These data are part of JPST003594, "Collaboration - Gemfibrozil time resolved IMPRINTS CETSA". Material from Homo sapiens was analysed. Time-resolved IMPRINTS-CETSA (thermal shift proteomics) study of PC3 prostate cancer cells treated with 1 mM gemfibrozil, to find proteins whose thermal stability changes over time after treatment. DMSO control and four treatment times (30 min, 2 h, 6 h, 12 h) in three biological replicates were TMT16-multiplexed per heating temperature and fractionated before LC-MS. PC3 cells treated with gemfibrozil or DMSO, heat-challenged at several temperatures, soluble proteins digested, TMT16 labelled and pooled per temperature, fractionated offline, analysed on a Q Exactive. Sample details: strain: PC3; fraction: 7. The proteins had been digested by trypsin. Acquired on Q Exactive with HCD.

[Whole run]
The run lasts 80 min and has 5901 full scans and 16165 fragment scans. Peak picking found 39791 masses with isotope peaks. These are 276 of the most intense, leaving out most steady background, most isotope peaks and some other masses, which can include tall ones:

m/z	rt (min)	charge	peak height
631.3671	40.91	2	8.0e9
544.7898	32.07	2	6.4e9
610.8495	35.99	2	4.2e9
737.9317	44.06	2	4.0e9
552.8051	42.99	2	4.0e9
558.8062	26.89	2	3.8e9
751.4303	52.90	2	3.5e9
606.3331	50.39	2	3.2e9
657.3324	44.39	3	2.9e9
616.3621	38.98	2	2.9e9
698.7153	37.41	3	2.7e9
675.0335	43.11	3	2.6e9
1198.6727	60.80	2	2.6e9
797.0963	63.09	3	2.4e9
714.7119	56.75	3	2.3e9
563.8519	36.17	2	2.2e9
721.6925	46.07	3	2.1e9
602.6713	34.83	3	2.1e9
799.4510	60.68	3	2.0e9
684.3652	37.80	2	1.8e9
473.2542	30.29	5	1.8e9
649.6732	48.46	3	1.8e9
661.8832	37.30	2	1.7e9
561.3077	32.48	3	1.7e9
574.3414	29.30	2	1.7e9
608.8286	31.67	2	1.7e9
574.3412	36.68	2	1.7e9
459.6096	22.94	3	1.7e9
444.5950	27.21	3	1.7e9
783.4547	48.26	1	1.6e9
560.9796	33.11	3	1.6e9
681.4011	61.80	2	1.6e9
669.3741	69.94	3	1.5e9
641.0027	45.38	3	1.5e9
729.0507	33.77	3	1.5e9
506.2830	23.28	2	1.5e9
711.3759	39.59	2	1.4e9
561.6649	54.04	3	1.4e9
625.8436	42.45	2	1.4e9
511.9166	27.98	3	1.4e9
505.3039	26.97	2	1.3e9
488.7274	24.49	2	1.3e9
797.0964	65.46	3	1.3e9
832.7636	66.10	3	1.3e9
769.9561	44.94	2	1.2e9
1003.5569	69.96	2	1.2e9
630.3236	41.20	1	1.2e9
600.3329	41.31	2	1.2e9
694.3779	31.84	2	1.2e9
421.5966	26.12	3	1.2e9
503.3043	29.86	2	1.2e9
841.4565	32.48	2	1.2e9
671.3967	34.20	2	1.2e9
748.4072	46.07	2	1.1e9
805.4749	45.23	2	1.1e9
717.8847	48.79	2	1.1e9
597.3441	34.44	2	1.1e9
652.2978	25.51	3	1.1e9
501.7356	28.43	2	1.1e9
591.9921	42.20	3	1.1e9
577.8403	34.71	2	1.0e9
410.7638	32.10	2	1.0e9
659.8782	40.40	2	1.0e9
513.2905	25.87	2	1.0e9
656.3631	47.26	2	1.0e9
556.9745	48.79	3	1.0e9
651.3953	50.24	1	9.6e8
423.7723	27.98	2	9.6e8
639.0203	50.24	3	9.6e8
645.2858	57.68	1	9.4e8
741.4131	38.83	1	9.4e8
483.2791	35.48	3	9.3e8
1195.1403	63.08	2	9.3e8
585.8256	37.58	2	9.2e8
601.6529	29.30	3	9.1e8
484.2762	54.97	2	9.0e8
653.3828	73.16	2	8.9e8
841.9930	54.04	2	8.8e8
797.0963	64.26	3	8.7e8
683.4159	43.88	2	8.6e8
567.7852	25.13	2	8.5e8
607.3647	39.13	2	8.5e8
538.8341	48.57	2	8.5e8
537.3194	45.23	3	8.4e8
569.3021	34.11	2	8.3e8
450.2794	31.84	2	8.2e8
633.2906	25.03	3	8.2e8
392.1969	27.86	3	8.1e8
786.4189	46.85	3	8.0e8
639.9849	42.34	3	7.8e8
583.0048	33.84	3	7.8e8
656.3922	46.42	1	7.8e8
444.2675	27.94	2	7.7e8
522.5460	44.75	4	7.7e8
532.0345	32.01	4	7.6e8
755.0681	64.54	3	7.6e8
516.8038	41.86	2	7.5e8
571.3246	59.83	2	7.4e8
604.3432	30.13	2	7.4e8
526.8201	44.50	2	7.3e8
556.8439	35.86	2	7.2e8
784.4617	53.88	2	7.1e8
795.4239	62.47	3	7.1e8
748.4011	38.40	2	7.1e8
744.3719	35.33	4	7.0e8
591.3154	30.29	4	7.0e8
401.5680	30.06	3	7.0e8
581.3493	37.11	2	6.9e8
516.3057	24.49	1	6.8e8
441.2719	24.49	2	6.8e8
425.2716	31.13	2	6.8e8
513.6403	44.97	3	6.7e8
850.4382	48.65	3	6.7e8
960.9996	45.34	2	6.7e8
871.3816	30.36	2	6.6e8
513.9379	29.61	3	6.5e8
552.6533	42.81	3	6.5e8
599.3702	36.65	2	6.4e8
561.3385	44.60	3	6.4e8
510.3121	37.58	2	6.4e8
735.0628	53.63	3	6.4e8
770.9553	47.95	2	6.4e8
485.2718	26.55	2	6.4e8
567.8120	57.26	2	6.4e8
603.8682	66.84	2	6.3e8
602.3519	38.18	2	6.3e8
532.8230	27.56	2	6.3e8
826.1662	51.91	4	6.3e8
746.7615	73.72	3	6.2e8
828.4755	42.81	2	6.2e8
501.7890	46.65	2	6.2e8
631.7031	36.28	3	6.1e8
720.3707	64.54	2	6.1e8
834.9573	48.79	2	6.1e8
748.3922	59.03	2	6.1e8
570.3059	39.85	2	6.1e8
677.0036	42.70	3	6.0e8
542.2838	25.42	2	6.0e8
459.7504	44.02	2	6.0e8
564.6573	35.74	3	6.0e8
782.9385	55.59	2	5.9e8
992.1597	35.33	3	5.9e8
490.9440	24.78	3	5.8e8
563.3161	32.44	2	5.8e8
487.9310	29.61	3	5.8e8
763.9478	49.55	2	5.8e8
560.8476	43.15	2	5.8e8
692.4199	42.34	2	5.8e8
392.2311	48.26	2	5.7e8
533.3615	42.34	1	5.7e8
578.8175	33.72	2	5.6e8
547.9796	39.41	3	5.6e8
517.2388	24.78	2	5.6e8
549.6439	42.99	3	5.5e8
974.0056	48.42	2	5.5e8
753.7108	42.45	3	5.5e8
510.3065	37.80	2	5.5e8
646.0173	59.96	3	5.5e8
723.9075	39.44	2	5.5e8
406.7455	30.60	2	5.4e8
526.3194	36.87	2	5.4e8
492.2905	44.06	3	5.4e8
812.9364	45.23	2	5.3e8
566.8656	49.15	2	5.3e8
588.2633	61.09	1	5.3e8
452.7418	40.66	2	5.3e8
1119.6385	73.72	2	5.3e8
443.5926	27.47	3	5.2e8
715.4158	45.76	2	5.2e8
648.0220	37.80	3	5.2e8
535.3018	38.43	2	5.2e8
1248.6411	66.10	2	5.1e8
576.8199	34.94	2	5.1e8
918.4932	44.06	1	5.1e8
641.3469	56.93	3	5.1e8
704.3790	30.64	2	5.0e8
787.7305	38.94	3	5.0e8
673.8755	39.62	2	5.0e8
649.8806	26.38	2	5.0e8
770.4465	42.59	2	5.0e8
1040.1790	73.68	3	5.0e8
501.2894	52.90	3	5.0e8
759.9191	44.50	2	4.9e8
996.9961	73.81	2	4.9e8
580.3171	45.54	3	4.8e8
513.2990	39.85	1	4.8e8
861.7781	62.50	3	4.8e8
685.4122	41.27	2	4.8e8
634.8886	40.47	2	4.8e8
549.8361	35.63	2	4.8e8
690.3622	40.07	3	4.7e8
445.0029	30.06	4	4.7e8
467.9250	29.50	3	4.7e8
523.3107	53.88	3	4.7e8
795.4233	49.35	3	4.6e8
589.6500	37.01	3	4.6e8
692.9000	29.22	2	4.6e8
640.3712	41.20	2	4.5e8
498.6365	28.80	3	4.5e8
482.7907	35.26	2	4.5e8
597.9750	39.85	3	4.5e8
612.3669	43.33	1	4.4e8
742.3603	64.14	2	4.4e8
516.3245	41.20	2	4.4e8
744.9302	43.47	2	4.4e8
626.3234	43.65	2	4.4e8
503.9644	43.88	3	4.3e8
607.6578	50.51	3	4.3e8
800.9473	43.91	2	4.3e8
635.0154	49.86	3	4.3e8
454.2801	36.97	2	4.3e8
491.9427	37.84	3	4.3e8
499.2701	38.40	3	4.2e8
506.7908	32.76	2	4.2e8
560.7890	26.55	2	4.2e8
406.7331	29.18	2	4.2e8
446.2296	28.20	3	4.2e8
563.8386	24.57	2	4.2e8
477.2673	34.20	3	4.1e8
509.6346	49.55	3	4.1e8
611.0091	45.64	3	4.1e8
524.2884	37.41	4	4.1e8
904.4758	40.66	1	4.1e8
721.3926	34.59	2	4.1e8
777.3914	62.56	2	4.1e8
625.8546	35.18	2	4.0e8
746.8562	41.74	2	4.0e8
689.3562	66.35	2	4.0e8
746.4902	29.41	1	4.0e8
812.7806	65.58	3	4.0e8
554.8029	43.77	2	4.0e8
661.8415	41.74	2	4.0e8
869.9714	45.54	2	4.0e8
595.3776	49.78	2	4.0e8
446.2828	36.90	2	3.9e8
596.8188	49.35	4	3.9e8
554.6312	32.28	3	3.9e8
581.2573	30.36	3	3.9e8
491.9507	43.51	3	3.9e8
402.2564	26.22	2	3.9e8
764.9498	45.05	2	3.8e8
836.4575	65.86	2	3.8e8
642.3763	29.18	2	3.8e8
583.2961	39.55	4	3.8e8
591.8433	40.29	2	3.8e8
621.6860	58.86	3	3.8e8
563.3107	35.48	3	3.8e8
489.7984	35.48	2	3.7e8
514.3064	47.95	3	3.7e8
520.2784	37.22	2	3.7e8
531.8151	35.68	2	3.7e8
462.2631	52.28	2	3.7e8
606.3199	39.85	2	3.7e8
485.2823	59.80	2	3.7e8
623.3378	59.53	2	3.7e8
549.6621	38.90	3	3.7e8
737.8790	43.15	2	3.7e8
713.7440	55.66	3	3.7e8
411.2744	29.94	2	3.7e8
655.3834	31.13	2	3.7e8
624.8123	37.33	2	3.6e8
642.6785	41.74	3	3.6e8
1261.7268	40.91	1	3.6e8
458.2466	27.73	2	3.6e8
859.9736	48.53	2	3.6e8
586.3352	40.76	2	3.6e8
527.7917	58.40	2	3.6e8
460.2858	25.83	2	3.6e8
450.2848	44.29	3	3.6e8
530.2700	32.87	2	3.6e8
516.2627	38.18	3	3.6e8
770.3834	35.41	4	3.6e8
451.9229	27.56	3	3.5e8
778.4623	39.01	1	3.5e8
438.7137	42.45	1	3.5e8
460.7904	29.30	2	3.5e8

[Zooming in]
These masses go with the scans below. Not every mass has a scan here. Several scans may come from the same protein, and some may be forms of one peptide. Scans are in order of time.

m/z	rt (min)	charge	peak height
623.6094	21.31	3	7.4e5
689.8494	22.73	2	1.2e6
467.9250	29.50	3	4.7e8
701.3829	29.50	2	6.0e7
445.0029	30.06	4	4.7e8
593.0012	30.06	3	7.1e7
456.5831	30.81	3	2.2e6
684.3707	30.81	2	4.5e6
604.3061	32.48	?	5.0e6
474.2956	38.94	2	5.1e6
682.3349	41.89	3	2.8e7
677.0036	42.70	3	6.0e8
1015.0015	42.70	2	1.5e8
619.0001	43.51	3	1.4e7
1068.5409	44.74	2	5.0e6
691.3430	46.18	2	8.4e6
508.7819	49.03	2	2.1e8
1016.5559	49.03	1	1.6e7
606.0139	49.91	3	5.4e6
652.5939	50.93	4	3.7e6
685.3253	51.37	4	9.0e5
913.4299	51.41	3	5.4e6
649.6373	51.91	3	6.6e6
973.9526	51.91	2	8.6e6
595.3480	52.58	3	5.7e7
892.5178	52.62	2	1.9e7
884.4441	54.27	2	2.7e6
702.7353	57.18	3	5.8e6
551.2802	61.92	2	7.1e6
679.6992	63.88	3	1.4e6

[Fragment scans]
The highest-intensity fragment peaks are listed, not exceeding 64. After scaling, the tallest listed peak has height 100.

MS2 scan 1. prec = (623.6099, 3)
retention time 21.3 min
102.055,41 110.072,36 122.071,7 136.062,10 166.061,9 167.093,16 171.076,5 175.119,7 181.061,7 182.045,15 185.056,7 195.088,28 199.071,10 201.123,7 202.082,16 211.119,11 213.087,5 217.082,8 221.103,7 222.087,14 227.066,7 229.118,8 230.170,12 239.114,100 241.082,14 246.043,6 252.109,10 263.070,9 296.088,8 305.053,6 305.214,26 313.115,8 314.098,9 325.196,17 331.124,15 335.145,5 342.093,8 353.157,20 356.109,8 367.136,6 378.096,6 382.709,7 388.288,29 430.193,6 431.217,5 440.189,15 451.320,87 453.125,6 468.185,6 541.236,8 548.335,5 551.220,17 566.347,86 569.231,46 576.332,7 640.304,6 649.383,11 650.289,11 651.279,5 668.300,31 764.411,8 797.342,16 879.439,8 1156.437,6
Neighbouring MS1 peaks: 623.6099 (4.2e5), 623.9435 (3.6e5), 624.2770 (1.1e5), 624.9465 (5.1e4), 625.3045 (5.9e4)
Best match: THNSEVEEDDM(+15.99)DK(+304.21)
Confidence: firm, 99%
Could also be: none
From: Protein jagged-1 (JAG1, P78504)
Peak identities:
b2: 239.114
y1: 451.320
y2: 566.347
b5: 569.231
imm. E: 102.055
imm. H: 110.072
b6: 668.300
whole tag: 305.214
b3: 353.157
b5-H2O: 551.220
b7: 797.342
internal-NS: 202.082
b4: 440.189
internal-NSE: 331.124
b6-H2O: 650.289
a2: 211.119
y3-CH4SO: 649.383
internal-SE-H2O: 199.071
internal-HN: 252.109
internal-DM(+15.99): 263.070
internal-NSE-H2O: 313.115
a5: 541.236
y5-CH4SO: 879.439
y4-CH4SO: 764.411
internal-EV: 229.118
internal-SE: 217.082
b2-H2O: 221.103
internal-EV-CO: 201.123
internal-DDM(+15.99): 378.096
a6: 640.304
b10: 1156.437
internal-NSEV: 430.193
internal-HNSE: 468.185
b6-NH3: 651.279
b3-H2O: 335.145
y2-H2O: 548.335

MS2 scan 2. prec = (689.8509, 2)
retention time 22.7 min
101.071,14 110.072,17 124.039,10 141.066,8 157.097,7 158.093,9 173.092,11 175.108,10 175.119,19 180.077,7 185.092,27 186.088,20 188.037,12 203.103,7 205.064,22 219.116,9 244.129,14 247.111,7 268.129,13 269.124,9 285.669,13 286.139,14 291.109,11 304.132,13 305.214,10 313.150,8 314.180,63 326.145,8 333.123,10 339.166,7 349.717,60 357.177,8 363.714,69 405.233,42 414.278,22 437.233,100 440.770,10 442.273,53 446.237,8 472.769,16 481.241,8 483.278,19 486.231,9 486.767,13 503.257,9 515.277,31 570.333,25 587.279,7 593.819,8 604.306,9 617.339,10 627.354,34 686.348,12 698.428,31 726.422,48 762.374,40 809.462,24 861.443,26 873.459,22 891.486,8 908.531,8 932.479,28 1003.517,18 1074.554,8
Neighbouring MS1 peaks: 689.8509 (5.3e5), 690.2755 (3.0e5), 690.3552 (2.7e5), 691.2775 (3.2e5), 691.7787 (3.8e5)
Best match: no confident match

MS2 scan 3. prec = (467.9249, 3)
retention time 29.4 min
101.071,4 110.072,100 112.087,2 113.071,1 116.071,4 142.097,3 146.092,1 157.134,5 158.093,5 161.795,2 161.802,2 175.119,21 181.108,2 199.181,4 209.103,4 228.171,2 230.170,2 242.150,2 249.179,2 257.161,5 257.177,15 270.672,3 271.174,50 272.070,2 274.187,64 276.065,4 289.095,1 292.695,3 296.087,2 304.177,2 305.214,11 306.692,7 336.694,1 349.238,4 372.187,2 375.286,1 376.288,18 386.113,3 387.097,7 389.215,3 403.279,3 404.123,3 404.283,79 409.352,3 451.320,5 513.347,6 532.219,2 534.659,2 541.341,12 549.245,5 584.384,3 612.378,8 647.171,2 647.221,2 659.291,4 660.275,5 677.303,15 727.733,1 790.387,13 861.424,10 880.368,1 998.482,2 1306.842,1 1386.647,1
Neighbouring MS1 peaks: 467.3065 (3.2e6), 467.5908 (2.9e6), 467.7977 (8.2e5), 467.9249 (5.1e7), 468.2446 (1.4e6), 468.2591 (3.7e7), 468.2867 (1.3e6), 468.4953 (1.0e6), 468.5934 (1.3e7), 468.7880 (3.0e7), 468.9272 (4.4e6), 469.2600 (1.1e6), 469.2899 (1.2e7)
Best match: (+304.21)-VHAIQC(+57.02)DVR
Confidence: firm, 99%
Could also be: none
From: 2,4-dienoyl-CoA reductase [(3E)-enoyl-CoA-producing], mitochondrial (DECR1, Q16698)
Peak identities:
imm. H: 110.072
b1: 404.283
y2: 274.187
b2^2+: 271.174
y1: 175.119
a1: 376.288
y5: 677.303
y6: 790.387
b2: 541.341
whole tag: 305.214
y7: 861.424
b3: 612.378
b3^2+: 306.692
a2: 513.347
y5-NH3: 660.275
y4: 549.245
y2-NH3: 257.161
y1-NH3: 158.093
internal-HA: 209.103
y5-H2O: 659.291
internal-C(+57.02)D: 276.065
imm. Q: 101.071
y3: 389.215
internal-QC(+57.02)D: 404.123
a3: 584.384
internal-IQ: 242.150
y3-NH3: 372.187
y8: 998.482
imm. R-NH3: 112.087
internal-HA-CO: 181.108
y4-NH3: 532.219
internal-QC(+57.02): 289.095

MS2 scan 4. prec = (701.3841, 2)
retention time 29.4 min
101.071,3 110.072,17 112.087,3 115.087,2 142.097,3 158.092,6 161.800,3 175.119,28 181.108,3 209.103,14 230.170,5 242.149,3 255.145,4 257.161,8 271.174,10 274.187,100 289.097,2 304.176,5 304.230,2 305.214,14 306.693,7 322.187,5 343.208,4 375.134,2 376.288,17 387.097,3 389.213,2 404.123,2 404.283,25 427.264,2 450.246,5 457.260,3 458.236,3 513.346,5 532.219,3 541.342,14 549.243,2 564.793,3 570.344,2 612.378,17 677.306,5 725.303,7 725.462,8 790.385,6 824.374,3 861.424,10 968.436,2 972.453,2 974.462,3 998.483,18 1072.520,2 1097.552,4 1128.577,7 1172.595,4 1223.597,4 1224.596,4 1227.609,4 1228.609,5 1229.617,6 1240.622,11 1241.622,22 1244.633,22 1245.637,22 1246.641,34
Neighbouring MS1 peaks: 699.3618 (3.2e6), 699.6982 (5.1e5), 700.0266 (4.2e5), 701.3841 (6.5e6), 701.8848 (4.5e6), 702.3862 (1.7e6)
Same neutral mass as scan 3, at another charge and at about the same time. Recurring here: that scan's y1, y2, y3, y4, y5, y6, y7 and y8.
Best match: (+304.21)-VHAIQC(+57.02)DVR
Confidence: firm, 99%
Could also be: none
From: 2,4-dienoyl-CoA reductase [(3E)-enoyl-CoA-producing], mitochondrial (DECR1, Q16698)
Peak identities:
y2: 274.187
y1: 175.119
b1: 404.283
y8: 998.483
a1: 376.288
imm. H: 110.072
b3: 612.378
b2: 541.342
whole tag: 305.214
internal-HA: 209.103
y7: 861.424
y2-NH3: 257.161
b4: 725.462
b7: 1128.577
y1-NH3: 158.092
y6: 790.385
y5: 677.306
internal-HAI: 322.187
internal-HAIQ: 450.246
a2: 513.346
internal-HA-CO: 181.108
imm. R-NH3: 112.087
b7^2+: 564.793
internal-IQ: 242.149
imm. Q: 101.071
y4-NH3: 532.219
internal-C(+57.02)DV: 375.134
b5^2+: 427.264
internal-QC(+57.02): 289.097
y4: 549.243
y3: 389.213
internal-QC(+57.02)D: 404.123

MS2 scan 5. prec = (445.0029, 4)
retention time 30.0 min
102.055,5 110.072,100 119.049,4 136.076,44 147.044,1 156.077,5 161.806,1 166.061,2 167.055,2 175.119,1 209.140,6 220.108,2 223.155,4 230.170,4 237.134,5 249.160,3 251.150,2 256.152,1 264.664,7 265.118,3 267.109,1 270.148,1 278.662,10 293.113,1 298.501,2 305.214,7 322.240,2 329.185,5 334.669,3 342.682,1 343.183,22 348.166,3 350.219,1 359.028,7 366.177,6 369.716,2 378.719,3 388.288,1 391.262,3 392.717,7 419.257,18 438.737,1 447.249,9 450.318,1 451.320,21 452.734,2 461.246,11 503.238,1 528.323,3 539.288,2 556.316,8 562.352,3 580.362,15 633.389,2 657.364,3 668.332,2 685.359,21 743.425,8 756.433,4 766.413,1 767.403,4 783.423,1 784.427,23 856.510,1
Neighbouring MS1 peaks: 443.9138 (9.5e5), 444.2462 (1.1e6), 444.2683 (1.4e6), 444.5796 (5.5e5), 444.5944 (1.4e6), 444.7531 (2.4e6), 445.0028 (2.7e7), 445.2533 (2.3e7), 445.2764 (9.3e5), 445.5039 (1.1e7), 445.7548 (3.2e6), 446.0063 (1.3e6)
Best match: (+304.21)-NHEVHIYEK(+304.21)
Confidence: firm, 99%
Could also be: none
From: Actin-related protein 2/3 complex subunit 1B (ARPC1B, O15143)
Peak identities:
imm. H: 110.072
imm. Y: 136.076
b4: 784.427
b3^2+: 343.183
y1: 451.320
b3: 685.359
b1: 419.257
y2: 580.362
b5^2+: 461.246
b2^2+: 278.662
b2: 556.316
y3: 743.425
whole tag: 305.214
b4^2+: 392.717
internal-HEV: 366.177
internal-VH-CO: 209.140
imm. E: 102.055
internal-VH: 237.134
internal-HI-CO: 223.155
a4: 756.433
b4-NH3: 767.403
y2-H2O: 562.352
a1: 391.262
internal-HEV-H2O: 348.166
a2: 528.323
b3-NH3^2+: 334.669
internal-YE-CO: 265.118
a3: 657.364
b3-NH3: 668.332
b5-NH3^2+: 452.734
internal-HI: 251.150
b2-NH3: 539.288
b2-NH3^2+: 270.148
b4-H2O: 766.413
internal-VHI: 350.219
internal-HE: 267.109
internal-HEVH: 503.238
y4: 856.510
internal-YE: 293.113

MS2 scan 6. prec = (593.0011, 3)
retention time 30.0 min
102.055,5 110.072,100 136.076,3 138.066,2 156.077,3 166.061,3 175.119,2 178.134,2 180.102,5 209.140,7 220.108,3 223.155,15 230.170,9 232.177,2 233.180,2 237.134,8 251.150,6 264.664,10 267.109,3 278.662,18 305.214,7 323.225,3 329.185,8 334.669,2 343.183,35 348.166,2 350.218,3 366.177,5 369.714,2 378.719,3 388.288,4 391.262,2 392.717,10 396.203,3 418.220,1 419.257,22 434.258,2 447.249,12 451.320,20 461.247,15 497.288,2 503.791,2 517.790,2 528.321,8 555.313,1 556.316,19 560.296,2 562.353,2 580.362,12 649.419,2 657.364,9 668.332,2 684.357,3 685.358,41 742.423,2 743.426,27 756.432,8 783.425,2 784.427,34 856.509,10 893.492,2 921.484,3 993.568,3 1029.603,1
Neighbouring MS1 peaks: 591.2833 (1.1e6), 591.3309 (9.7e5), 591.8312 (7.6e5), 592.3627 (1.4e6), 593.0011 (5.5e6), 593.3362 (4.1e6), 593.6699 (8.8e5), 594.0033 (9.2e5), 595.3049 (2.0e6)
Same neutral mass as scan 5, at another charge and at about the same time. The peaks in common include that scan's b3^2+, b4, b4^2+, b5^2+, y1, y2, y3 and y4.
Best match: (+304.21)-NHEVHIYEK(+304.21)
Confidence: firm, 99%
Could also be: none
From: Actin-related protein 2/3 complex subunit 1B (ARPC1B, O15143)
Peak identities:
imm. H: 110.072
b3: 685.358
b3^2+: 343.183
b4: 784.427
y3: 743.426
b1: 419.257
y1: 451.320
b2: 556.316
b2^2+: 278.662
internal-HI-CO: 223.155
b5^2+: 461.247
y2: 580.362
y4: 856.509
b4^2+: 392.717
a3: 657.364
a2: 528.321
a4: 756.432
internal-VH: 237.134
whole tag: 305.214
internal-VH-CO: 209.140
internal-HI: 251.150
imm. E: 102.055
internal-HEV: 366.177
imm. Y: 136.076
y5: 993.568
internal-VHI: 350.218
internal-HE: 267.109
b5: 921.484
internal-HEV-H2O: 348.166
a1: 391.262
y2-H2O: 562.353
b3-NH3: 668.332
a5: 893.492
b6^2+: 517.790
b3-NH3^2+: 334.669
y5^2+: 497.288

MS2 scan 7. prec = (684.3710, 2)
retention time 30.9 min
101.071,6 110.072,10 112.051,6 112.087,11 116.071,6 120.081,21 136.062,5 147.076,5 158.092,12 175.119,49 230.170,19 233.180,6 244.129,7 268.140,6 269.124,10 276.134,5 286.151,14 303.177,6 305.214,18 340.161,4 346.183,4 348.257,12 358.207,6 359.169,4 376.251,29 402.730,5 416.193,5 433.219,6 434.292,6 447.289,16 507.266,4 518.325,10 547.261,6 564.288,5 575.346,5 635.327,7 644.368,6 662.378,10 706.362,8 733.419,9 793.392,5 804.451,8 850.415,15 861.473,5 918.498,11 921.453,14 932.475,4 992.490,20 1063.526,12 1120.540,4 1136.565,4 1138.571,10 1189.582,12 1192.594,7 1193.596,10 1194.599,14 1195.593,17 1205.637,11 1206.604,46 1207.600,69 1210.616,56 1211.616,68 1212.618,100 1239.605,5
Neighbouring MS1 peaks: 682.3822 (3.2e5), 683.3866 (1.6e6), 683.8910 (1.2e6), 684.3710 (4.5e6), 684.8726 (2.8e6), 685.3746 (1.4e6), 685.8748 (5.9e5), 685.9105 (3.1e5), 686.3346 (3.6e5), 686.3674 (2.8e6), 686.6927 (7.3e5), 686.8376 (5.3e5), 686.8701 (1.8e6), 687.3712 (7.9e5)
Best match: (+304.21)-AAAGSAAGGFQR
Confidence: firm, 99%
Could also be: none
From: AT-rich interactive domain-containing protein 1B (ARID1B, Q8NFD5)
Peak identities:
y1: 175.119
b1: 376.251
imm. F: 120.081
y11: 992.490
whole tag: 305.214
b2: 447.289
y9: 850.415
y2-NH3: 286.151
y10: 921.453
a1: 348.257
y1-NH3: 158.092
imm. R-NH3: 112.087
b9: 918.498
b5: 662.378
b3: 518.325
b6: 733.419
y7: 706.362
b7: 804.451
y6: 635.327
y5-NH3: 547.261
y2: 303.177
imm. Q: 101.071
b5-H2O: 644.368
y3-NH3: 433.219
b8: 861.473
y8: 793.392
b4: 575.346
y5: 564.288
y4: 507.266

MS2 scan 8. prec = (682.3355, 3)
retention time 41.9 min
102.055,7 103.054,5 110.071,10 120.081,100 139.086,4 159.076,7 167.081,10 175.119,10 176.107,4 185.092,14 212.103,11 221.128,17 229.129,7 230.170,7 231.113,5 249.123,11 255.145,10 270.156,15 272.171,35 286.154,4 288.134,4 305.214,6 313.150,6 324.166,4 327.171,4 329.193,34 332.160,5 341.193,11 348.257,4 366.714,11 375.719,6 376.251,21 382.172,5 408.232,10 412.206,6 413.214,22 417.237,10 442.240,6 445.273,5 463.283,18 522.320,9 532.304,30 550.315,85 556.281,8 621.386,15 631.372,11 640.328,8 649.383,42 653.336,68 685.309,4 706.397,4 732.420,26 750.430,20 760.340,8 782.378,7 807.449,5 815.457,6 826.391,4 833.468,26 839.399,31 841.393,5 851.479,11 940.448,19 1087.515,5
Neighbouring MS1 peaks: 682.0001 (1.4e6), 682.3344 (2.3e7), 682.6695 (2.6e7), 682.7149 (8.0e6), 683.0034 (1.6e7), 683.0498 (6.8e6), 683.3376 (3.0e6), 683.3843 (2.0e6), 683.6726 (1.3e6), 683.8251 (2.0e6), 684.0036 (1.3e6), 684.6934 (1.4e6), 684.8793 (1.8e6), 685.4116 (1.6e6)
Best match: (+304.21)-ASSVTTFTGEP(+15.99)NTC(+57.02)PR
Confidence: fair, 70%
Could also be: none
From: Cysteine-rich protein 2 (CRIP2, P52943), if the peptide is right
Peak identities:
imm. F: 120.081
b3: 550.315
b4: 649.383
y2: 272.171
b3-H2O: 532.304
b5-H2O: 732.420
b6-H2O: 833.468
b1: 376.251
b5: 750.430
b2: 463.283
internal-TF-CO: 221.128
a4: 621.386
b6: 851.479
internal-TF: 249.123
b4-H2O: 631.372
y1: 175.119
y2-NH3: 255.145
a3: 522.320
y6: 760.340
internal-TG: 159.076
imm. E: 102.055
whole tag: 305.214
internal-TF-H2O: 231.113
b2-H2O: 445.273
a1: 348.257

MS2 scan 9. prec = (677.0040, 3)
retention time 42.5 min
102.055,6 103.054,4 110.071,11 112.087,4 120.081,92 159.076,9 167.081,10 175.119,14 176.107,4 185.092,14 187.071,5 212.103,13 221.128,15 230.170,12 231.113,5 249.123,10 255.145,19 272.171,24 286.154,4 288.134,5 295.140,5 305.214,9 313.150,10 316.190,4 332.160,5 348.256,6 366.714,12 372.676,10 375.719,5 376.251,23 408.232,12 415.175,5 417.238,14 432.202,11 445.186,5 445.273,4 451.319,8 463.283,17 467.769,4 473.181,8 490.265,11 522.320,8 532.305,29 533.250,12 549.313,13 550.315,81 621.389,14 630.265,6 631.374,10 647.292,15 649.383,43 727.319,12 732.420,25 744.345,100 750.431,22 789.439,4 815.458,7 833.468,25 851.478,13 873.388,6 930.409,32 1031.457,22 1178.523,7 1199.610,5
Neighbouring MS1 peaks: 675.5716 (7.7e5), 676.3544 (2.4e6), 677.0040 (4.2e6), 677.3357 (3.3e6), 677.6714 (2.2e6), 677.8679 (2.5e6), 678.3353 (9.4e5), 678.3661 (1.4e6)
Best match: (+304.21)-ASSVTTFTGEPNTC(+57.02)PR
Confidence: firm, 99%
Could also be: none
From: Cysteine-rich protein 2 (CRIP2, P52943)
Peak identities:
y6: 744.345
imm. F: 120.081
b3: 550.315
b4: 649.383
y8: 930.409
b3-H2O: 532.305
b5-H2O: 732.420
b6-H2O: 833.468
y2: 272.171
b1: 376.251
y9: 1031.457
b5: 750.431
y2-NH3: 255.145
b2: 463.283
y5: 647.292
internal-TF-CO: 221.128
a4: 621.389
y1: 175.119
internal-PN: 212.103
b6: 851.478
y4: 533.250
y6-NH3: 727.319
y3: 432.202
b4-H2O: 631.374
y6^2+: 372.676
internal-TF: 249.123
internal-PNT: 313.150
internal-TG: 159.076
whole tag: 305.214
a3: 522.320
internal-PNTC(+57.02): 473.181
y10: 1178.523
y5-NH3: 630.265
imm. E: 102.055
y7: 873.388
a1: 348.256
internal-TF-H2O: 231.113
y3-NH3: 415.175
internal-GE: 187.071
internal-PNT-H2O: 295.140
b2-H2O: 445.273
imm. R-NH3: 112.087

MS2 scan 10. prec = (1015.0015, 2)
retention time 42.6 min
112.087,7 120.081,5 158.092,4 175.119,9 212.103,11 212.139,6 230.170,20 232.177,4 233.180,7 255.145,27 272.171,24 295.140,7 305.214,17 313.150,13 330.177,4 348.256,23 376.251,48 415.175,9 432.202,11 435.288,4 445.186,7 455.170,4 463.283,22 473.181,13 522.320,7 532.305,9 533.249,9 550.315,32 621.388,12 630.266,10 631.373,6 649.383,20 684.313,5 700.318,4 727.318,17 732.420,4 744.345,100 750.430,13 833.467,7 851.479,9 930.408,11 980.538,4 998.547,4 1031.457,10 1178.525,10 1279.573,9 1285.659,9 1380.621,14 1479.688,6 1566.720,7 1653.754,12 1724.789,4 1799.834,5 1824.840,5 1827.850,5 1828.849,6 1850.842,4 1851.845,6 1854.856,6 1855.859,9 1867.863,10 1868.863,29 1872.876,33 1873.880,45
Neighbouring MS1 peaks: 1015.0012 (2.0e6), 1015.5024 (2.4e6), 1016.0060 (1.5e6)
Same neutral mass as scan 9, at another charge and at about the same time. The peaks in common include scan 9's y1, y2, y3, y4, y6, y8, y9 and y10.
Best match: (+304.21)-ASSVTTFTGEPNTC(+57.02)PR
Confidence: firm, 99%
Could also be: none
From: Cysteine-rich protein 2 (CRIP2, P52943)
Peak identities:
y6: 744.345
b1: 376.251
b3: 550.315
y2-NH3: 255.145
y2: 272.171
a1: 348.256
b2: 463.283
b4: 649.383
whole tag: 305.214
y6-NH3: 727.318
y12: 1380.621
internal-PNT: 313.150
internal-PNTC(+57.02): 473.181
b5: 750.430
y15: 1653.754
a4: 621.388
y3: 432.202
y8: 930.408
internal-PN: 212.103
y9: 1031.457
y10: 1178.525
y5-NH3: 630.266
y1: 175.119
y11: 1279.573
y3-NH3: 415.175
b10: 1285.659
y4: 533.249
b3-H2O: 532.305
b6: 851.479
a3: 522.320
imm. R-NH3: 112.087
internal-PNT-H2O: 295.140
y14: 1566.720
b6-H2O: 833.467
y13: 1479.688
b4-H2O: 631.373
imm. F: 120.081
a2: 435.288
b5-H2O: 732.420
b7: 998.547
b7-H2O: 980.538
y1-NH3: 158.092

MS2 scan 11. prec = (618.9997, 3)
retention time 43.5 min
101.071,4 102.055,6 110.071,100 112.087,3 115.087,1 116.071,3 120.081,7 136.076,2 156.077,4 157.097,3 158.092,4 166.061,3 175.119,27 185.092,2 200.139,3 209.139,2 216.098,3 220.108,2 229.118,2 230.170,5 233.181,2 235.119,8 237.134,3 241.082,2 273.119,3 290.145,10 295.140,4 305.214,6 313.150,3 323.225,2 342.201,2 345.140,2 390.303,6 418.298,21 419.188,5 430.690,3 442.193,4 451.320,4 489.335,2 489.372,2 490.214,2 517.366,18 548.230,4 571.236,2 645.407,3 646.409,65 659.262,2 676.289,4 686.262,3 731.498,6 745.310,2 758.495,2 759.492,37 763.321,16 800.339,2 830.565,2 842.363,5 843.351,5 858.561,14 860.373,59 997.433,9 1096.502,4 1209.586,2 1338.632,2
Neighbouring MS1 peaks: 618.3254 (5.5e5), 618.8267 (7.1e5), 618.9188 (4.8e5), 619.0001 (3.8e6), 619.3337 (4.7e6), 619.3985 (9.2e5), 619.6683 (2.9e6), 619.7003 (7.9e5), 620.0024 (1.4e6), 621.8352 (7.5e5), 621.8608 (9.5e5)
Best match: (+304.21)-LVEIVHPSQEEDR
Confidence: firm, 99%
Could also be: none
From: Serine/threonine-protein phosphatase 6 regulatory subunit 3 (PPP6R3, Q5H9R7)
Peak identities:
imm. H: 110.071
b3: 646.409
y7: 860.373
b4: 759.492
y1: 175.119
b1: 418.298
b2: 517.366
y6: 763.321
b5: 858.561
y2: 290.145
y8: 997.433
internal-HP: 235.119
a1: 390.303
a4: 731.498
whole tag: 305.214
imm. E: 102.055
y3: 419.188
y7-H2O: 842.363
y7-NH3: 843.351
internal-PSQE: 442.193
internal-PSQ-H2O: 295.140
y9: 1096.502
y5: 676.289
y4: 548.230
imm. Q: 101.071
y1-NH3: 158.092
imm. R-NH3: 112.087
internal-PSQEED: 686.262
internal-PSQ: 313.150
y2-NH3: 273.119
internal-SQ: 216.098
internal-PS-CO: 157.097
y7^2+: 430.690
internal-VH: 237.134
internal-PS: 185.092
y5-NH3: 659.262
y8-H2O^2+: 490.214
internal-VE: 229.118
y6-H2O: 745.310
internal-SQE: 345.140
internal-PSQEE: 571.236
a5: 830.565
internal-VEI: 342.201
y10: 1209.586
a2: 489.372
internal-VH-CO: 209.139
y11: 1338.632

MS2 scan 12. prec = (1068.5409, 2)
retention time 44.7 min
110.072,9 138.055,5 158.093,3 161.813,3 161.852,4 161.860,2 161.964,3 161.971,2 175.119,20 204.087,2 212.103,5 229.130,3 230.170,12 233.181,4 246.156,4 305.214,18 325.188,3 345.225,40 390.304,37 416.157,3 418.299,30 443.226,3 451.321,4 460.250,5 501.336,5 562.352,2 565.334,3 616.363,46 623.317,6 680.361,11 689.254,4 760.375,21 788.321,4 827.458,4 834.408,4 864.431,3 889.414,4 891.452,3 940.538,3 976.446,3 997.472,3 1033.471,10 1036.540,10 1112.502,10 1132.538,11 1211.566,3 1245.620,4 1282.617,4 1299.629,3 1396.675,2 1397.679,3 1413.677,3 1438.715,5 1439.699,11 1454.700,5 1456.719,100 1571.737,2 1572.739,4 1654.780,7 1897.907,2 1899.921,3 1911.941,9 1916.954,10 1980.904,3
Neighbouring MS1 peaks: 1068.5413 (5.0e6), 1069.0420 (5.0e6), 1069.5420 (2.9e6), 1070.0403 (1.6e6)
Best match: (+304.21)-IM(+15.99)DPNIVGSEHYDVAR
Confidence: firm, 99%
Could also be: none
From: ATP synthase F(1) complex subunit beta, mitochondrial (ATP5F1B, P06576)
Peak identities:
y13: 1456.719
b3-CH4SO: 616.363
y3: 345.225
a1: 390.304
b1: 418.299
y6: 760.375
y1: 175.119
whole tag: 305.214
b3: 680.361
y10: 1132.538
y13-NH3: 1439.699
precursor-CH4SO^2+: 1036.540
y9: 1033.471
imm. H: 110.072
y15-CH4SO: 1654.780
y5: 623.317
y4: 460.250
internal-PN: 212.103
b2-CH4SO: 501.336
y13-H2O: 1438.715
y7: 889.414
y14 iso1: 1572.739
y2: 246.156
b5-CH4SO: 827.458
y11: 1245.620
internal-PNI: 325.188
y1-NH3: 158.093
y2-NH3: 229.130
y4-NH3: 443.226
b6-CH4SO: 940.538
b5: 891.452
y8: 976.446
internal-HYD: 416.157
b2: 565.334
y14: 1571.737

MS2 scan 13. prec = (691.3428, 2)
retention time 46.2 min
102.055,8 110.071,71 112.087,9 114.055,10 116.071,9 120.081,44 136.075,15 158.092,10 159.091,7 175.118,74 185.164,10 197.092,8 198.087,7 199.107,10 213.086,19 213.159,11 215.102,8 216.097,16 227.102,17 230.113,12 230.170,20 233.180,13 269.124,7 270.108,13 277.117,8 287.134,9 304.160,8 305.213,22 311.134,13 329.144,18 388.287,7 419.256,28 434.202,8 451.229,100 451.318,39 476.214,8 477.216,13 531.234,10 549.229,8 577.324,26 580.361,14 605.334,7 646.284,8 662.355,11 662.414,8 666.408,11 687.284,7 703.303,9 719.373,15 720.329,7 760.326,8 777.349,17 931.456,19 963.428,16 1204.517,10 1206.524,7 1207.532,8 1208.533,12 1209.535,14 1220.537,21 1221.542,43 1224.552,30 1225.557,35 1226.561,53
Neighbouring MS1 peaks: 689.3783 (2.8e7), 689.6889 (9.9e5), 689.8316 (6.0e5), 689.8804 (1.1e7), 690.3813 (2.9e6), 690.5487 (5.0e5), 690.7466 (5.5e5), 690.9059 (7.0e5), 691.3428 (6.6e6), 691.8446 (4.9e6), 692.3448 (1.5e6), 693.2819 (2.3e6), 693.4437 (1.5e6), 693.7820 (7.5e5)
Best match: (+304.21)-NWGGPDFER
Confidence: firm, 99%
Could also be: none
From: Coiled-coil domain-containing protein 9 (CCDC9, Q9Y3X0)
Peak identities:
y3: 451.229
y1: 175.118
imm. F: 120.081
b1: 419.256
whole tag: 305.213
b6: 931.456
y7: 777.349
y8: 963.428
b4: 719.373
internal-GPD: 270.108
b3: 662.355
y1-NH3: 158.092
imm. R-NH3: 112.087
y6-NH3: 703.303
y2-NH3: 287.134
y3-NH3: 434.202
y2: 304.160
y4-NH3: 549.229
y5-NH3: 646.284
y7-NH3: 760.326
imm. E: 102.055
b2: 605.334
y6: 720.329
imm. W: 159.091

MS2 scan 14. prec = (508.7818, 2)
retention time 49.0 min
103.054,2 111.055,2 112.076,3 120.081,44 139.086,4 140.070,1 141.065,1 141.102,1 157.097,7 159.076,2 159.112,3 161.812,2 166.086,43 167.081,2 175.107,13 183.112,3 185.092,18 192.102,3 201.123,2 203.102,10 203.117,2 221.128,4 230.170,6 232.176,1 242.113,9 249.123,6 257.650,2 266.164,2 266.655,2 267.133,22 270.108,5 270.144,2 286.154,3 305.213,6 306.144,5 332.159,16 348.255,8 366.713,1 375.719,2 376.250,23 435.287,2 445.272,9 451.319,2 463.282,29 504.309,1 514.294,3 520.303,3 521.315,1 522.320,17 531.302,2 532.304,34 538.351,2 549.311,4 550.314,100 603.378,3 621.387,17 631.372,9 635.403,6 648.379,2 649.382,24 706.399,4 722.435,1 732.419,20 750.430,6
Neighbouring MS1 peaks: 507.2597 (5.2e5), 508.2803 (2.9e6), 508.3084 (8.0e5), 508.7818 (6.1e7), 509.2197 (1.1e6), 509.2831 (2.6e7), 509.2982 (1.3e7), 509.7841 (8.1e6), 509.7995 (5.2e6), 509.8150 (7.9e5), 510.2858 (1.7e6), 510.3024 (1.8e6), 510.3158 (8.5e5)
Relative to scan 10, this peptide measures about 1012.44 Da lighter. Recurring here: scan 10's b1, b2, b3, b4 and b5. Shifted by that mass: scan 10's y10 to 166.086 (y1 here), y11 to 267.133 (y2 here).
Best match: (+304.21)-ASSVTTF
Confidence: firm, 99%
Could also be: none
From: Cysteine-rich protein 2 (CRIP2, P52943) (or a close relative)
Peak identities:
b3: 550.314
imm. F: 120.081
y1: 166.086
b3-H2O: 532.304
b2: 463.282
b4: 649.382
b1: 376.250
y2: 267.133
b5-H2O: 732.419
internal-TT-H2O: 185.092
a4: 621.387
a3: 522.320
internal-TT-CO: 175.107
internal-TT: 203.102
b2-H2O: 445.272
b4-H2O: 631.372
a1: 348.255
b5: 750.430
whole tag: 305.213
y2-H2O: 249.123
internal-VT-H2O: 183.112
a2: 435.287
internal-VT: 201.123
a5: 722.435

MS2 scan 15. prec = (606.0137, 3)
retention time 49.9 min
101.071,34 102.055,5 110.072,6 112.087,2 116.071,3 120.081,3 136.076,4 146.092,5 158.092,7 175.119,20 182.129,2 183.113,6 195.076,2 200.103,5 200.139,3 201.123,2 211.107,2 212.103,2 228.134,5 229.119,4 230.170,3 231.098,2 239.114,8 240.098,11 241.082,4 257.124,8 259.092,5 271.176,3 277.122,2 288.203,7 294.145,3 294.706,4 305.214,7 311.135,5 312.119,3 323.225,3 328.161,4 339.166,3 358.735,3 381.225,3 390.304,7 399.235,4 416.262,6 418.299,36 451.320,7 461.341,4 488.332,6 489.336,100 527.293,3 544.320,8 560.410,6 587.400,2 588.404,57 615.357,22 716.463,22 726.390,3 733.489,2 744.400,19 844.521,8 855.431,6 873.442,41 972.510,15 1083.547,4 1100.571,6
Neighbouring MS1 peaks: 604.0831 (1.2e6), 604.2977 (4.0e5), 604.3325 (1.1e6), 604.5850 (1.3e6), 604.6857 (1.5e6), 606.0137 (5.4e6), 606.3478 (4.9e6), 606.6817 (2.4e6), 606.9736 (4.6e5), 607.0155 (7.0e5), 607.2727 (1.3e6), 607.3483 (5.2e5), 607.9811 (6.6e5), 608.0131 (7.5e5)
Best match: (+304.21)-LAVQQVEEAQQLR
Confidence: firm, 99%
Could also be: none
From: Golgi integral membrane protein 4 (GOLIM4, O00461)
Peak identities:
b2: 489.336
b3: 588.404
y7: 873.442
b1: 418.299
imm. Q: 101.071
b4: 716.463
y5: 615.357
y1: 175.119
y6: 744.400
y8: 972.510
internal-QQ: 257.124
y4: 544.320
b5: 844.521
a1: 390.304
whole tag: 305.214
y2: 288.203
y1-NH3: 158.092
a3: 560.410
y3: 416.262
y7-H2O: 855.431
y9: 1100.571
internal-AQ: 200.103
imm. E: 102.055
internal-VQ: 228.134
internal-EE: 259.092
a2: 461.341
internal-VE: 229.119
internal-AQQ: 328.161
y9-NH3: 1083.547
internal-EE-H2O: 241.082
y3-NH3: 399.235
internal-VQ-CO: 200.139
y2-NH3: 271.176
y6-H2O: 726.390
y4-NH3: 527.293
internal-VE-CO: 201.123
internal-VE-H2O: 211.107
internal-EE-CO: 231.098
imm. R-NH3: 112.087

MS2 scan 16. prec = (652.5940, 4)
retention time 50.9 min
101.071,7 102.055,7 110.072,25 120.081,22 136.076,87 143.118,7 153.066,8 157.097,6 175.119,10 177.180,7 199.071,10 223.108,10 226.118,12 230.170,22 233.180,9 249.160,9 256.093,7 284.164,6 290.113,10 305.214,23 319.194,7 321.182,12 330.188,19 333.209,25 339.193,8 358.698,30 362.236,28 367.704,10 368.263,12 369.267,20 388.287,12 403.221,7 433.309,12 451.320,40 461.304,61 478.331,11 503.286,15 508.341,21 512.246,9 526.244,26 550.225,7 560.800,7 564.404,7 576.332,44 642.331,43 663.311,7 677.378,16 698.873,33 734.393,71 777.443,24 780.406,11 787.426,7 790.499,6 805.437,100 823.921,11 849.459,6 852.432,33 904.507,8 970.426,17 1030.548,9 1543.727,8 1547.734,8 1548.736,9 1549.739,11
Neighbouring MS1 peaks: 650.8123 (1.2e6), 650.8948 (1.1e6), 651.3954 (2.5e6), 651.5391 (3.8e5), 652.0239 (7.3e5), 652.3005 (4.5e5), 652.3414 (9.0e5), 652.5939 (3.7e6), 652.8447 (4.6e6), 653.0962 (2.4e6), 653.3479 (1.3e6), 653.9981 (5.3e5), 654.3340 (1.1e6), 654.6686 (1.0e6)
Best match: (+304.21)-GVN(+0.98)TGAVGSYIYDRDPEGK(+304.21)
Confidence: firm, 99%
Could also be: none
From: Cysteine-rich protein 2 (CRIP2, P52943)
Peak identities:
b6: 805.437
imm. Y: 136.076
b5: 734.393
b2: 461.304
b3: 576.332
y8^2+: 642.331
y1: 451.320
y12^2+: 852.432
y9^2+: 698.873
b1: 362.236
a6: 777.443
whole tag: 305.214
y2: 508.341
b4: 677.378
y6^2+: 503.286
a2: 433.309
y10^2+: 780.406
y11^2+: 823.921
b9-H2O: 1030.548
b7: 904.507
imm. E: 102.055
b6-H2O: 787.426
internal-YDRD: 550.225
y7^2+: 560.800
y3^2+: 319.194
internal-VG: 157.097
y5: 849.459

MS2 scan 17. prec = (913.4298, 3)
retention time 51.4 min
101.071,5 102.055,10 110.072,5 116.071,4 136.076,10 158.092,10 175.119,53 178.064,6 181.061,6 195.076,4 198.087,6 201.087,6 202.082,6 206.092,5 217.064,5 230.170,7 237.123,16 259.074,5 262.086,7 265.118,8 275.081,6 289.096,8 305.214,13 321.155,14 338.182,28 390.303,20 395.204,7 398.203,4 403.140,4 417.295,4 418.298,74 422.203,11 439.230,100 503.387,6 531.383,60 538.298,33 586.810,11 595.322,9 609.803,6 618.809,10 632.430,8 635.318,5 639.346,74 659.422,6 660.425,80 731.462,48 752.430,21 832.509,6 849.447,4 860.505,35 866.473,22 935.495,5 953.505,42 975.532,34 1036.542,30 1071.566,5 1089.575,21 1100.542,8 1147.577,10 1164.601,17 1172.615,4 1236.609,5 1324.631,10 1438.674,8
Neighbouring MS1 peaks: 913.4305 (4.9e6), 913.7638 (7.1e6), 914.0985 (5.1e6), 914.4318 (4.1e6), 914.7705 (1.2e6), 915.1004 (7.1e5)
Best match: (+304.21)-LIEAEDNM(+15.99)NC(+57.02)QM(+15.99)SNITVTYR
Confidence: firm, 99%
Could also be: none
From: Small nuclear ribonucleoprotein Sm D3 (SNRPD3, P62318)
Peak identities:
y3: 439.230
b3: 660.425
b1: 418.298
y5: 639.346
b2: 531.383
y1: 175.119
b4: 731.462
y8: 953.505
b5: 860.505
b6: 975.532
y4: 538.298
y9-CH4SO: 1036.542
y2: 338.182
y7: 866.473
b7: 1089.575
y6: 752.430
a1: 390.303
y10-CH4SO: 1164.601
internal-TY-CO: 237.123
y2-NH3: 321.155
whole tag: 305.214
y3-NH3: 422.203
y11-CH4SO: 1324.631
imm. E: 102.055
y1-NH3: 158.092
imm. Y: 136.076
y12-CH4SO: 1438.674
internal-TY: 265.118
internal-C(+57.02)Q: 289.096
a3: 632.430
y9: 1100.542
internal-NM(+15.99): 262.086
internal-SN: 202.082
a5: 832.509
internal-EA: 201.087
a2: 503.387
internal-NC(+57.02): 275.081
b8: 1236.609
imm. Q: 101.071
y8-H2O: 935.495
b7-H2O: 1071.566
y7-NH3: 849.447
b8-CH4SO: 1172.615
internal-NC(+57.02)Q: 403.140

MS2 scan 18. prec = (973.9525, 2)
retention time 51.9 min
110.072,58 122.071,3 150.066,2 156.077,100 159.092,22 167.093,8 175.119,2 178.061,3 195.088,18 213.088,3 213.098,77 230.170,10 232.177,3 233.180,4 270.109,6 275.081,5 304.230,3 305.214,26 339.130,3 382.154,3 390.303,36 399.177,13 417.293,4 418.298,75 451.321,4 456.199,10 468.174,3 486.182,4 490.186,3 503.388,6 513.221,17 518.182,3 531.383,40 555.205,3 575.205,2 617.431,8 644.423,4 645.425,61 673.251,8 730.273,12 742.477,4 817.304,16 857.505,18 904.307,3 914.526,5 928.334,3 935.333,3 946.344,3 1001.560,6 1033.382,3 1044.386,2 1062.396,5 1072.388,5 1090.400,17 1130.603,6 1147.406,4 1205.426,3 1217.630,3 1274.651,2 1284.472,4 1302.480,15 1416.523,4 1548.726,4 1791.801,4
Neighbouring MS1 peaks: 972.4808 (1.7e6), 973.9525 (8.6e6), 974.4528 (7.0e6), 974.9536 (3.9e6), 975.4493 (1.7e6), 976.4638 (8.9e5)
Best match: (+304.21)-LINPDGSESGC(+57.02)GGWGH
Confidence: firm, 99%
Could also be: none
From: N-acetyl-D-glucosamine kinase (NAGK, Q9UJ70)
Peak identities:
y1: 156.077
y2: 213.098
b1: 418.298
b3: 645.425
imm. H: 110.072
b2: 531.383
a1: 390.303
whole tag: 305.214
imm. W: 159.092
b5: 857.505
y2-H2O: 195.088
y5: 513.221
y11: 1090.400
y8: 817.304
y13: 1302.480
y3: 399.177
y7: 730.273
y4: 456.199
a3: 617.431
y6: 673.251
a2: 503.388
b8: 1130.603
b7: 1001.560
internal-PDG: 270.109
b6: 914.526
y11-H2O: 1072.388
internal-GC(+57.02)G: 275.081
y13-H2O: 1284.472
b13: 1548.726
y14: 1416.523
b4: 742.477
internal-PDGSE: 486.182
y10: 1033.382
y9-H2O: 928.334
internal-PD: 213.088
b9: 1217.630
y12: 1205.426
y9: 946.344
b10: 1274.651

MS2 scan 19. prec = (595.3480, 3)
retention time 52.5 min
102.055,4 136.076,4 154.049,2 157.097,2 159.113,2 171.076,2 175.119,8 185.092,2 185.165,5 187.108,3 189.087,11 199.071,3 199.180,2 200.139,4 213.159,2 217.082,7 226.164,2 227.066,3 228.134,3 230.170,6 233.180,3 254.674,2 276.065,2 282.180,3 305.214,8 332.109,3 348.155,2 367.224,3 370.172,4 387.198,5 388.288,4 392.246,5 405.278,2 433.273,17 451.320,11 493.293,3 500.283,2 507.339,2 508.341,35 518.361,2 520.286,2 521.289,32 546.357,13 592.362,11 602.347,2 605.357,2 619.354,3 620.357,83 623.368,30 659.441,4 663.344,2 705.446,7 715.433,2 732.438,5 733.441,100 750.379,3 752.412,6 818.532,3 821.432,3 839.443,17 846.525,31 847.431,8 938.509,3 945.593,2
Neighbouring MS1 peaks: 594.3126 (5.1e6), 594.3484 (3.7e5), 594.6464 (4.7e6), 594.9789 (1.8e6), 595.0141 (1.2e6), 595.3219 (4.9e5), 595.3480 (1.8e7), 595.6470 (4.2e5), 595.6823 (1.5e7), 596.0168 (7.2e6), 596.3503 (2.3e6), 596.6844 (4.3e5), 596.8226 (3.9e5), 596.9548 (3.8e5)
Best match: (+304.21)-SEVLLVSEDGK(+304.21)
Confidence: firm, 99%
Could also be: none
From: N-acetyl-D-glucosamine kinase (NAGK, Q9UJ70)
Peak identities:
b4: 733.441
b3: 620.357
y2: 508.341
b2: 521.289
b5: 846.525
y3: 623.368
y5: 839.443
y1: 451.320
internal-SE-CO: 189.087
a3: 592.362
whole tag: 305.214
internal-SE: 217.082
a4: 705.446
y4: 752.412
b1: 392.246
internal-VL-CO: 185.165
imm. E: 102.055
internal-VS: 187.108
a5: 818.532
internal-SE-H2O: 199.071
internal-SED: 332.109
a2: 493.293
y5-H2O: 821.432
y6: 938.509
internal-VS-CO: 159.113
y3-H2O: 605.357
y1^2+: 226.164
b3-H2O: 602.347
b6: 945.593
internal-VL: 213.159
y2^2+: 254.674
b4-H2O: 715.433
Likely also present: (+304.21)-QLIC(+57.02)DPSYIPDR (3+, m/z 594.31): y1 175.119, y3 387.198, y4 500.283, b2 546.357, b3 659.441, y5 663.344, y6 750.379, y7 847.431

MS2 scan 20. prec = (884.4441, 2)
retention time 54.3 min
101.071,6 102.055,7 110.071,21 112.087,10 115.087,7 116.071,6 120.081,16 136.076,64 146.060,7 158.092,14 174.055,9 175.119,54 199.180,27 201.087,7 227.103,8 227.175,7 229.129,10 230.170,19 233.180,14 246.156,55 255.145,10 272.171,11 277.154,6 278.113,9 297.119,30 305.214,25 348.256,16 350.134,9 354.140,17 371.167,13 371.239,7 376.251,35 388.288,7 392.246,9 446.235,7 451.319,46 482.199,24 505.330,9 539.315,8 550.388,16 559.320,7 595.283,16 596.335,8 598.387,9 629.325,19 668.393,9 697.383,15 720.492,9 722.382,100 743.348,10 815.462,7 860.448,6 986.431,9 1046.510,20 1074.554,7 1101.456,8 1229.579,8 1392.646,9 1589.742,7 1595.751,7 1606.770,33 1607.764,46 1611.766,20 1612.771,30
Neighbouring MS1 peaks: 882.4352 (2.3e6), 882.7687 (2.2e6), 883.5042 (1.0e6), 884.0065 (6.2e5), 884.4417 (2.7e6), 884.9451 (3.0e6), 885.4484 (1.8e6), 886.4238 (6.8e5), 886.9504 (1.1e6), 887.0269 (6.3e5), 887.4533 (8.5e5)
Best match: (+304.21)-AYGTYADYLAEAR
Confidence: firm, 99%
Could also be: none
From: COP9 signalosome complex subunit 7a (COPS7A, Q9UBW8)
Peak identities:
y6: 722.382
imm. Y: 136.076
y2: 246.156
y1: 175.119
b1: 376.251
whole tag: 305.214
b7: 1046.510
a1: 348.256
b4: 697.383
y1-NH3: 158.092
y2-NH3: 229.129
imm. R-NH3: 112.087
internal-YAD: 350.134
y12: 1392.646
b2: 539.315
b3: 596.335
y11: 1229.579
y4: 446.235
y5: 559.320
imm. E: 102.055
b5: 860.448

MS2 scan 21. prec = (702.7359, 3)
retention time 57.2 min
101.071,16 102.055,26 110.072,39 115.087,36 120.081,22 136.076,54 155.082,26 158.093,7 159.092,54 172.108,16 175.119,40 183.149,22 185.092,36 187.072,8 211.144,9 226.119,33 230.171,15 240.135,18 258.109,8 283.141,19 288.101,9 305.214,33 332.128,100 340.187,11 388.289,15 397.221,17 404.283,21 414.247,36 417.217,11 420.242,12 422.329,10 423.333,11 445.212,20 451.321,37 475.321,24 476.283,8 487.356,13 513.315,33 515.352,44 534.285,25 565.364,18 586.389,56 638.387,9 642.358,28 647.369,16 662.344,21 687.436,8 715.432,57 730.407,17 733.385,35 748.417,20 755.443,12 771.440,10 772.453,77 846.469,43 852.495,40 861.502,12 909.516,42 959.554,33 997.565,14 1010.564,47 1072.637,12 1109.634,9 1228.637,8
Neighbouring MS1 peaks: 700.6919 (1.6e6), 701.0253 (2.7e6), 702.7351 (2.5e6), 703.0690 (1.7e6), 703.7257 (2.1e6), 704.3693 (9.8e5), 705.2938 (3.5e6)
Best match: (+304.21)-PLAEGPQVTGPIEVPAAR
Confidence: firm, 99%
Could also be: none
From: Cysteine-rich protein 2 (CRIP2, P52943)
Peak identities:
b5: 772.453
b4: 715.432
b3: 586.389
y10: 1010.564
b2: 515.352
y9: 909.516
y1: 175.119
y8: 852.495
y4: 414.247
whole tag: 305.214
y5: 513.315
y6: 642.358
imm. E: 102.055
internal-GPQ: 283.141
internal-PAA: 240.135
y4-NH3: 397.221
imm. Q: 101.071
b7: 997.565
a2: 487.356
y7: 755.443
internal-PIE: 340.187
y11: 1109.634
internal-AEG: 258.109
a4: 687.436
y1-NH3: 158.093

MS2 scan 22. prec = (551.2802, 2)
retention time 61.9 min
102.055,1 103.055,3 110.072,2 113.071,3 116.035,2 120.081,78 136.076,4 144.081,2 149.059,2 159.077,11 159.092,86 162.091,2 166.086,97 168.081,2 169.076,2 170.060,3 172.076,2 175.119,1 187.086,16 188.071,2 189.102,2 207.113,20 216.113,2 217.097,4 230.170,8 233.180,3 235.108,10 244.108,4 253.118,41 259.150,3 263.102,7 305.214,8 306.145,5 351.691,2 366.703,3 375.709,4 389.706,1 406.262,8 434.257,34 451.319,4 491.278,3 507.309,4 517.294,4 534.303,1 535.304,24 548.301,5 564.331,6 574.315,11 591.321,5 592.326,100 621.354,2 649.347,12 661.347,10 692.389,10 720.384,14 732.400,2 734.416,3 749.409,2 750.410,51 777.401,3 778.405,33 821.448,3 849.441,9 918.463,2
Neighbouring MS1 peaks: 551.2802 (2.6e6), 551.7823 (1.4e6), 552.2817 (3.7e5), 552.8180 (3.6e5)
Best match: (+304.21)-ETGWASF
Confidence: firm, 99%
Could also be: none
From: Serine/threonine-protein phosphatase 6 regulatory subunit 3 (PPP6R3, Q5H9R7)
Peak identities:
b3: 592.326
y1: 166.086
imm. W: 159.092
imm. F: 120.081
a4: 750.410
y2: 253.118
b1: 434.257
b4: 778.405
b2: 535.304
b3-H2O: 574.315
internal-TG: 159.077
y2-H2O: 235.108
b5: 849.441
whole tag: 305.214
a1: 406.262
a3: 564.331
y3-H2O: 306.145
internal-GW: 244.108
b2-H2O: 517.294
a2: 507.309
a5: 821.448
internal-GW-CO: 216.113
b6-H2O: 918.463
imm. E: 102.055

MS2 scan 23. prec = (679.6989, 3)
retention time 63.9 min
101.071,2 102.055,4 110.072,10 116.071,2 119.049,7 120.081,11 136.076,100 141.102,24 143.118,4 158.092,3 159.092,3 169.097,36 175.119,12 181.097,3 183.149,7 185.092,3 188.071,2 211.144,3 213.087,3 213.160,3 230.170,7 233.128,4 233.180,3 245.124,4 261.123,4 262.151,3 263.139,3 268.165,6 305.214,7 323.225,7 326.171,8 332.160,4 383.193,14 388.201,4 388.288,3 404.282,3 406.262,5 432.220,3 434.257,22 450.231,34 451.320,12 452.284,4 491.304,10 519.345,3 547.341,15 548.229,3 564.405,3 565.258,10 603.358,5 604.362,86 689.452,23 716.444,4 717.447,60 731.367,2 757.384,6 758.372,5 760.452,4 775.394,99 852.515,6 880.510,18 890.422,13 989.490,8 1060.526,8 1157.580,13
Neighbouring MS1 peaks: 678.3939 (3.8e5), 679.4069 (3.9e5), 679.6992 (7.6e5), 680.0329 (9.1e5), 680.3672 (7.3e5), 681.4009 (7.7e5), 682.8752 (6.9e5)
Best match: (+304.21)-ELGIYPAVDPLDSTSR
Confidence: firm, 99%
Could also be: none
From: ATP synthase F(1) complex subunit beta, mitochondrial (ATP5F1B, P06576)
Peak identities:
imm. Y: 136.076
y7: 775.394
b3: 604.362
b4: 717.447
internal-PA: 169.097
y4: 450.231
internal-PA-CO: 141.102
a4: 689.452
b1: 434.257
b5: 880.510
b2: 547.341
internal-PAVD: 383.193
y8: 890.422
y11: 1157.580
y1: 175.119
y5: 565.258
y9: 989.490
y10: 1060.526
internal-DPL: 326.171
internal-PL-CO: 183.149
whole tag: 305.214
a5: 852.515
internal-PAV: 268.165
y7-H2O: 757.384
a1: 406.262
y7-NH3: 758.372
internal-YP: 261.123
imm. E: 102.055
y7^2+: 388.201
y2-NH3: 245.124
internal-YPA: 332.160
internal-YP-CO: 233.128
internal-DP: 213.087
internal-PL: 211.144
y1-NH3: 158.092
internal-DP-CO: 185.092
a2: 519.345
y5-NH3: 548.229
y2: 262.151
y4-H2O: 432.220

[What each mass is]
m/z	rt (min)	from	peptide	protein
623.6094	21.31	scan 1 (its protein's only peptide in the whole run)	THNSEVEEDDM(+15.99)DK(+304.21)	JAG1 (rests on one peptide)
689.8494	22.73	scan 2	no label	-
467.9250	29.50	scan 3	(+304.21)-VHAIQC(+57.02)DVR	DECR1
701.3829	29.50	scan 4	(+304.21)-VHAIQC(+57.02)DVR	DECR1
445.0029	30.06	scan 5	(+304.21)-NHEVHIYEK(+304.21)	ARPC1B
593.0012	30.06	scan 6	(+304.21)-NHEVHIYEK(+304.21)	ARPC1B
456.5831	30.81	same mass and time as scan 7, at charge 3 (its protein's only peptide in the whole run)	(+304.21)-AAAGSAAGGFQR	ARID1B (rests on one peptide)
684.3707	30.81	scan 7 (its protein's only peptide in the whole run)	(+304.21)-AAAGSAAGGFQR	ARID1B (rests on one peptide)
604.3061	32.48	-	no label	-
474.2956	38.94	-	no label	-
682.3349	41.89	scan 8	(+304.21)-ASSVTTFTGEP(+15.99)NTC(+57.02)PR (uncertain)	CRIP2, if the peptide is right
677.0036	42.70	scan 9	(+304.21)-ASSVTTFTGEPNTC(+57.02)PR	CRIP2
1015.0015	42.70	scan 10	(+304.21)-ASSVTTFTGEPNTC(+57.02)PR	CRIP2
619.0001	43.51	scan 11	(+304.21)-LVEIVHPSQEEDR	PPP6R3
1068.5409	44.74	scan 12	(+304.21)-IM(+15.99)DPNIVGSEHYDVAR	ATP5F1B
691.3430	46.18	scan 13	(+304.21)-NWGGPDFER	CCDC9
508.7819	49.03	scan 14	(+304.21)-ASSVTTF	CRIP2 (or a close relative)
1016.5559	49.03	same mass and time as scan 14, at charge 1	(+304.21)-ASSVTTF	CRIP2 (or a close relative)
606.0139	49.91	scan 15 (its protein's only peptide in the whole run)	(+304.21)-LAVQQVEEAQQLR	GOLIM4 (rests on one peptide)
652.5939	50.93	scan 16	(+304.21)-GVN(+0.98)TGAVGSYIYDRDPEGK(+304.21)	CRIP2
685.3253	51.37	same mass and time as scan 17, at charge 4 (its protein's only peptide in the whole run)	(+304.21)-LIEAEDNM(+15.99)NC(+57.02)QM(+15.99)SNITVTYR	SNRPD3 (rests on one peptide)
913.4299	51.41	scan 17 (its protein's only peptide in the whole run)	(+304.21)-LIEAEDNM(+15.99)NC(+57.02)QM(+15.99)SNITVTYR	SNRPD3 (rests on one peptide)
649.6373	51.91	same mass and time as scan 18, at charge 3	(+304.21)-LINPDGSESGC(+57.02)GGWGH	NAGK
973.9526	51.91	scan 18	(+304.21)-LINPDGSESGC(+57.02)GGWGH	NAGK
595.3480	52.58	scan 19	(+304.21)-SEVLLVSEDGK(+304.21)	NAGK
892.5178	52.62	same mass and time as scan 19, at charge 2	(+304.21)-SEVLLVSEDGK(+304.21)	NAGK
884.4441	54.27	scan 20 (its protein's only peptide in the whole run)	(+304.21)-AYGTYADYLAEAR	COPS7A (rests on one peptide)
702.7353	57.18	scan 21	(+304.21)-PLAEGPQVTGPIEVPAAR	CRIP2
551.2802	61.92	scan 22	(+304.21)-ETGWASF	PPP6R3
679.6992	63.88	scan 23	(+304.21)-ELGIYPAVDPLDSTSR	ATP5F1B

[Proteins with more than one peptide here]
- Scans 9, 10, 14, 16 and 21: 4 peptides of Cysteine-rich protein 2 (CRIP2, P52943). These scans cover residues 80-97, 113-128 and 187-205 of its 208 residues. 1 of the peptides could also come from a close relative. Scan 8 may belong here too.
- Scans 11 and 22: 2 peptides of Serine/threonine-protein phosphatase 6 regulatory subunit 3 (PPP6R3, Q5H9R7). These scans cover residues 195-207 and 717-723 of its 873 residues.
- Scans 12 and 23: 2 peptides of ATP synthase F(1) complex subunit beta, mitochondrial (ATP5F1B, P06576). These scans cover residues 391-422 of its 529 residues.
- Scans 18 and 19: 2 peptides of N-acetyl-D-glucosamine kinase (NAGK, Q9UJ70). These scans cover residues 15-25 and 133-148 of its 344 residues.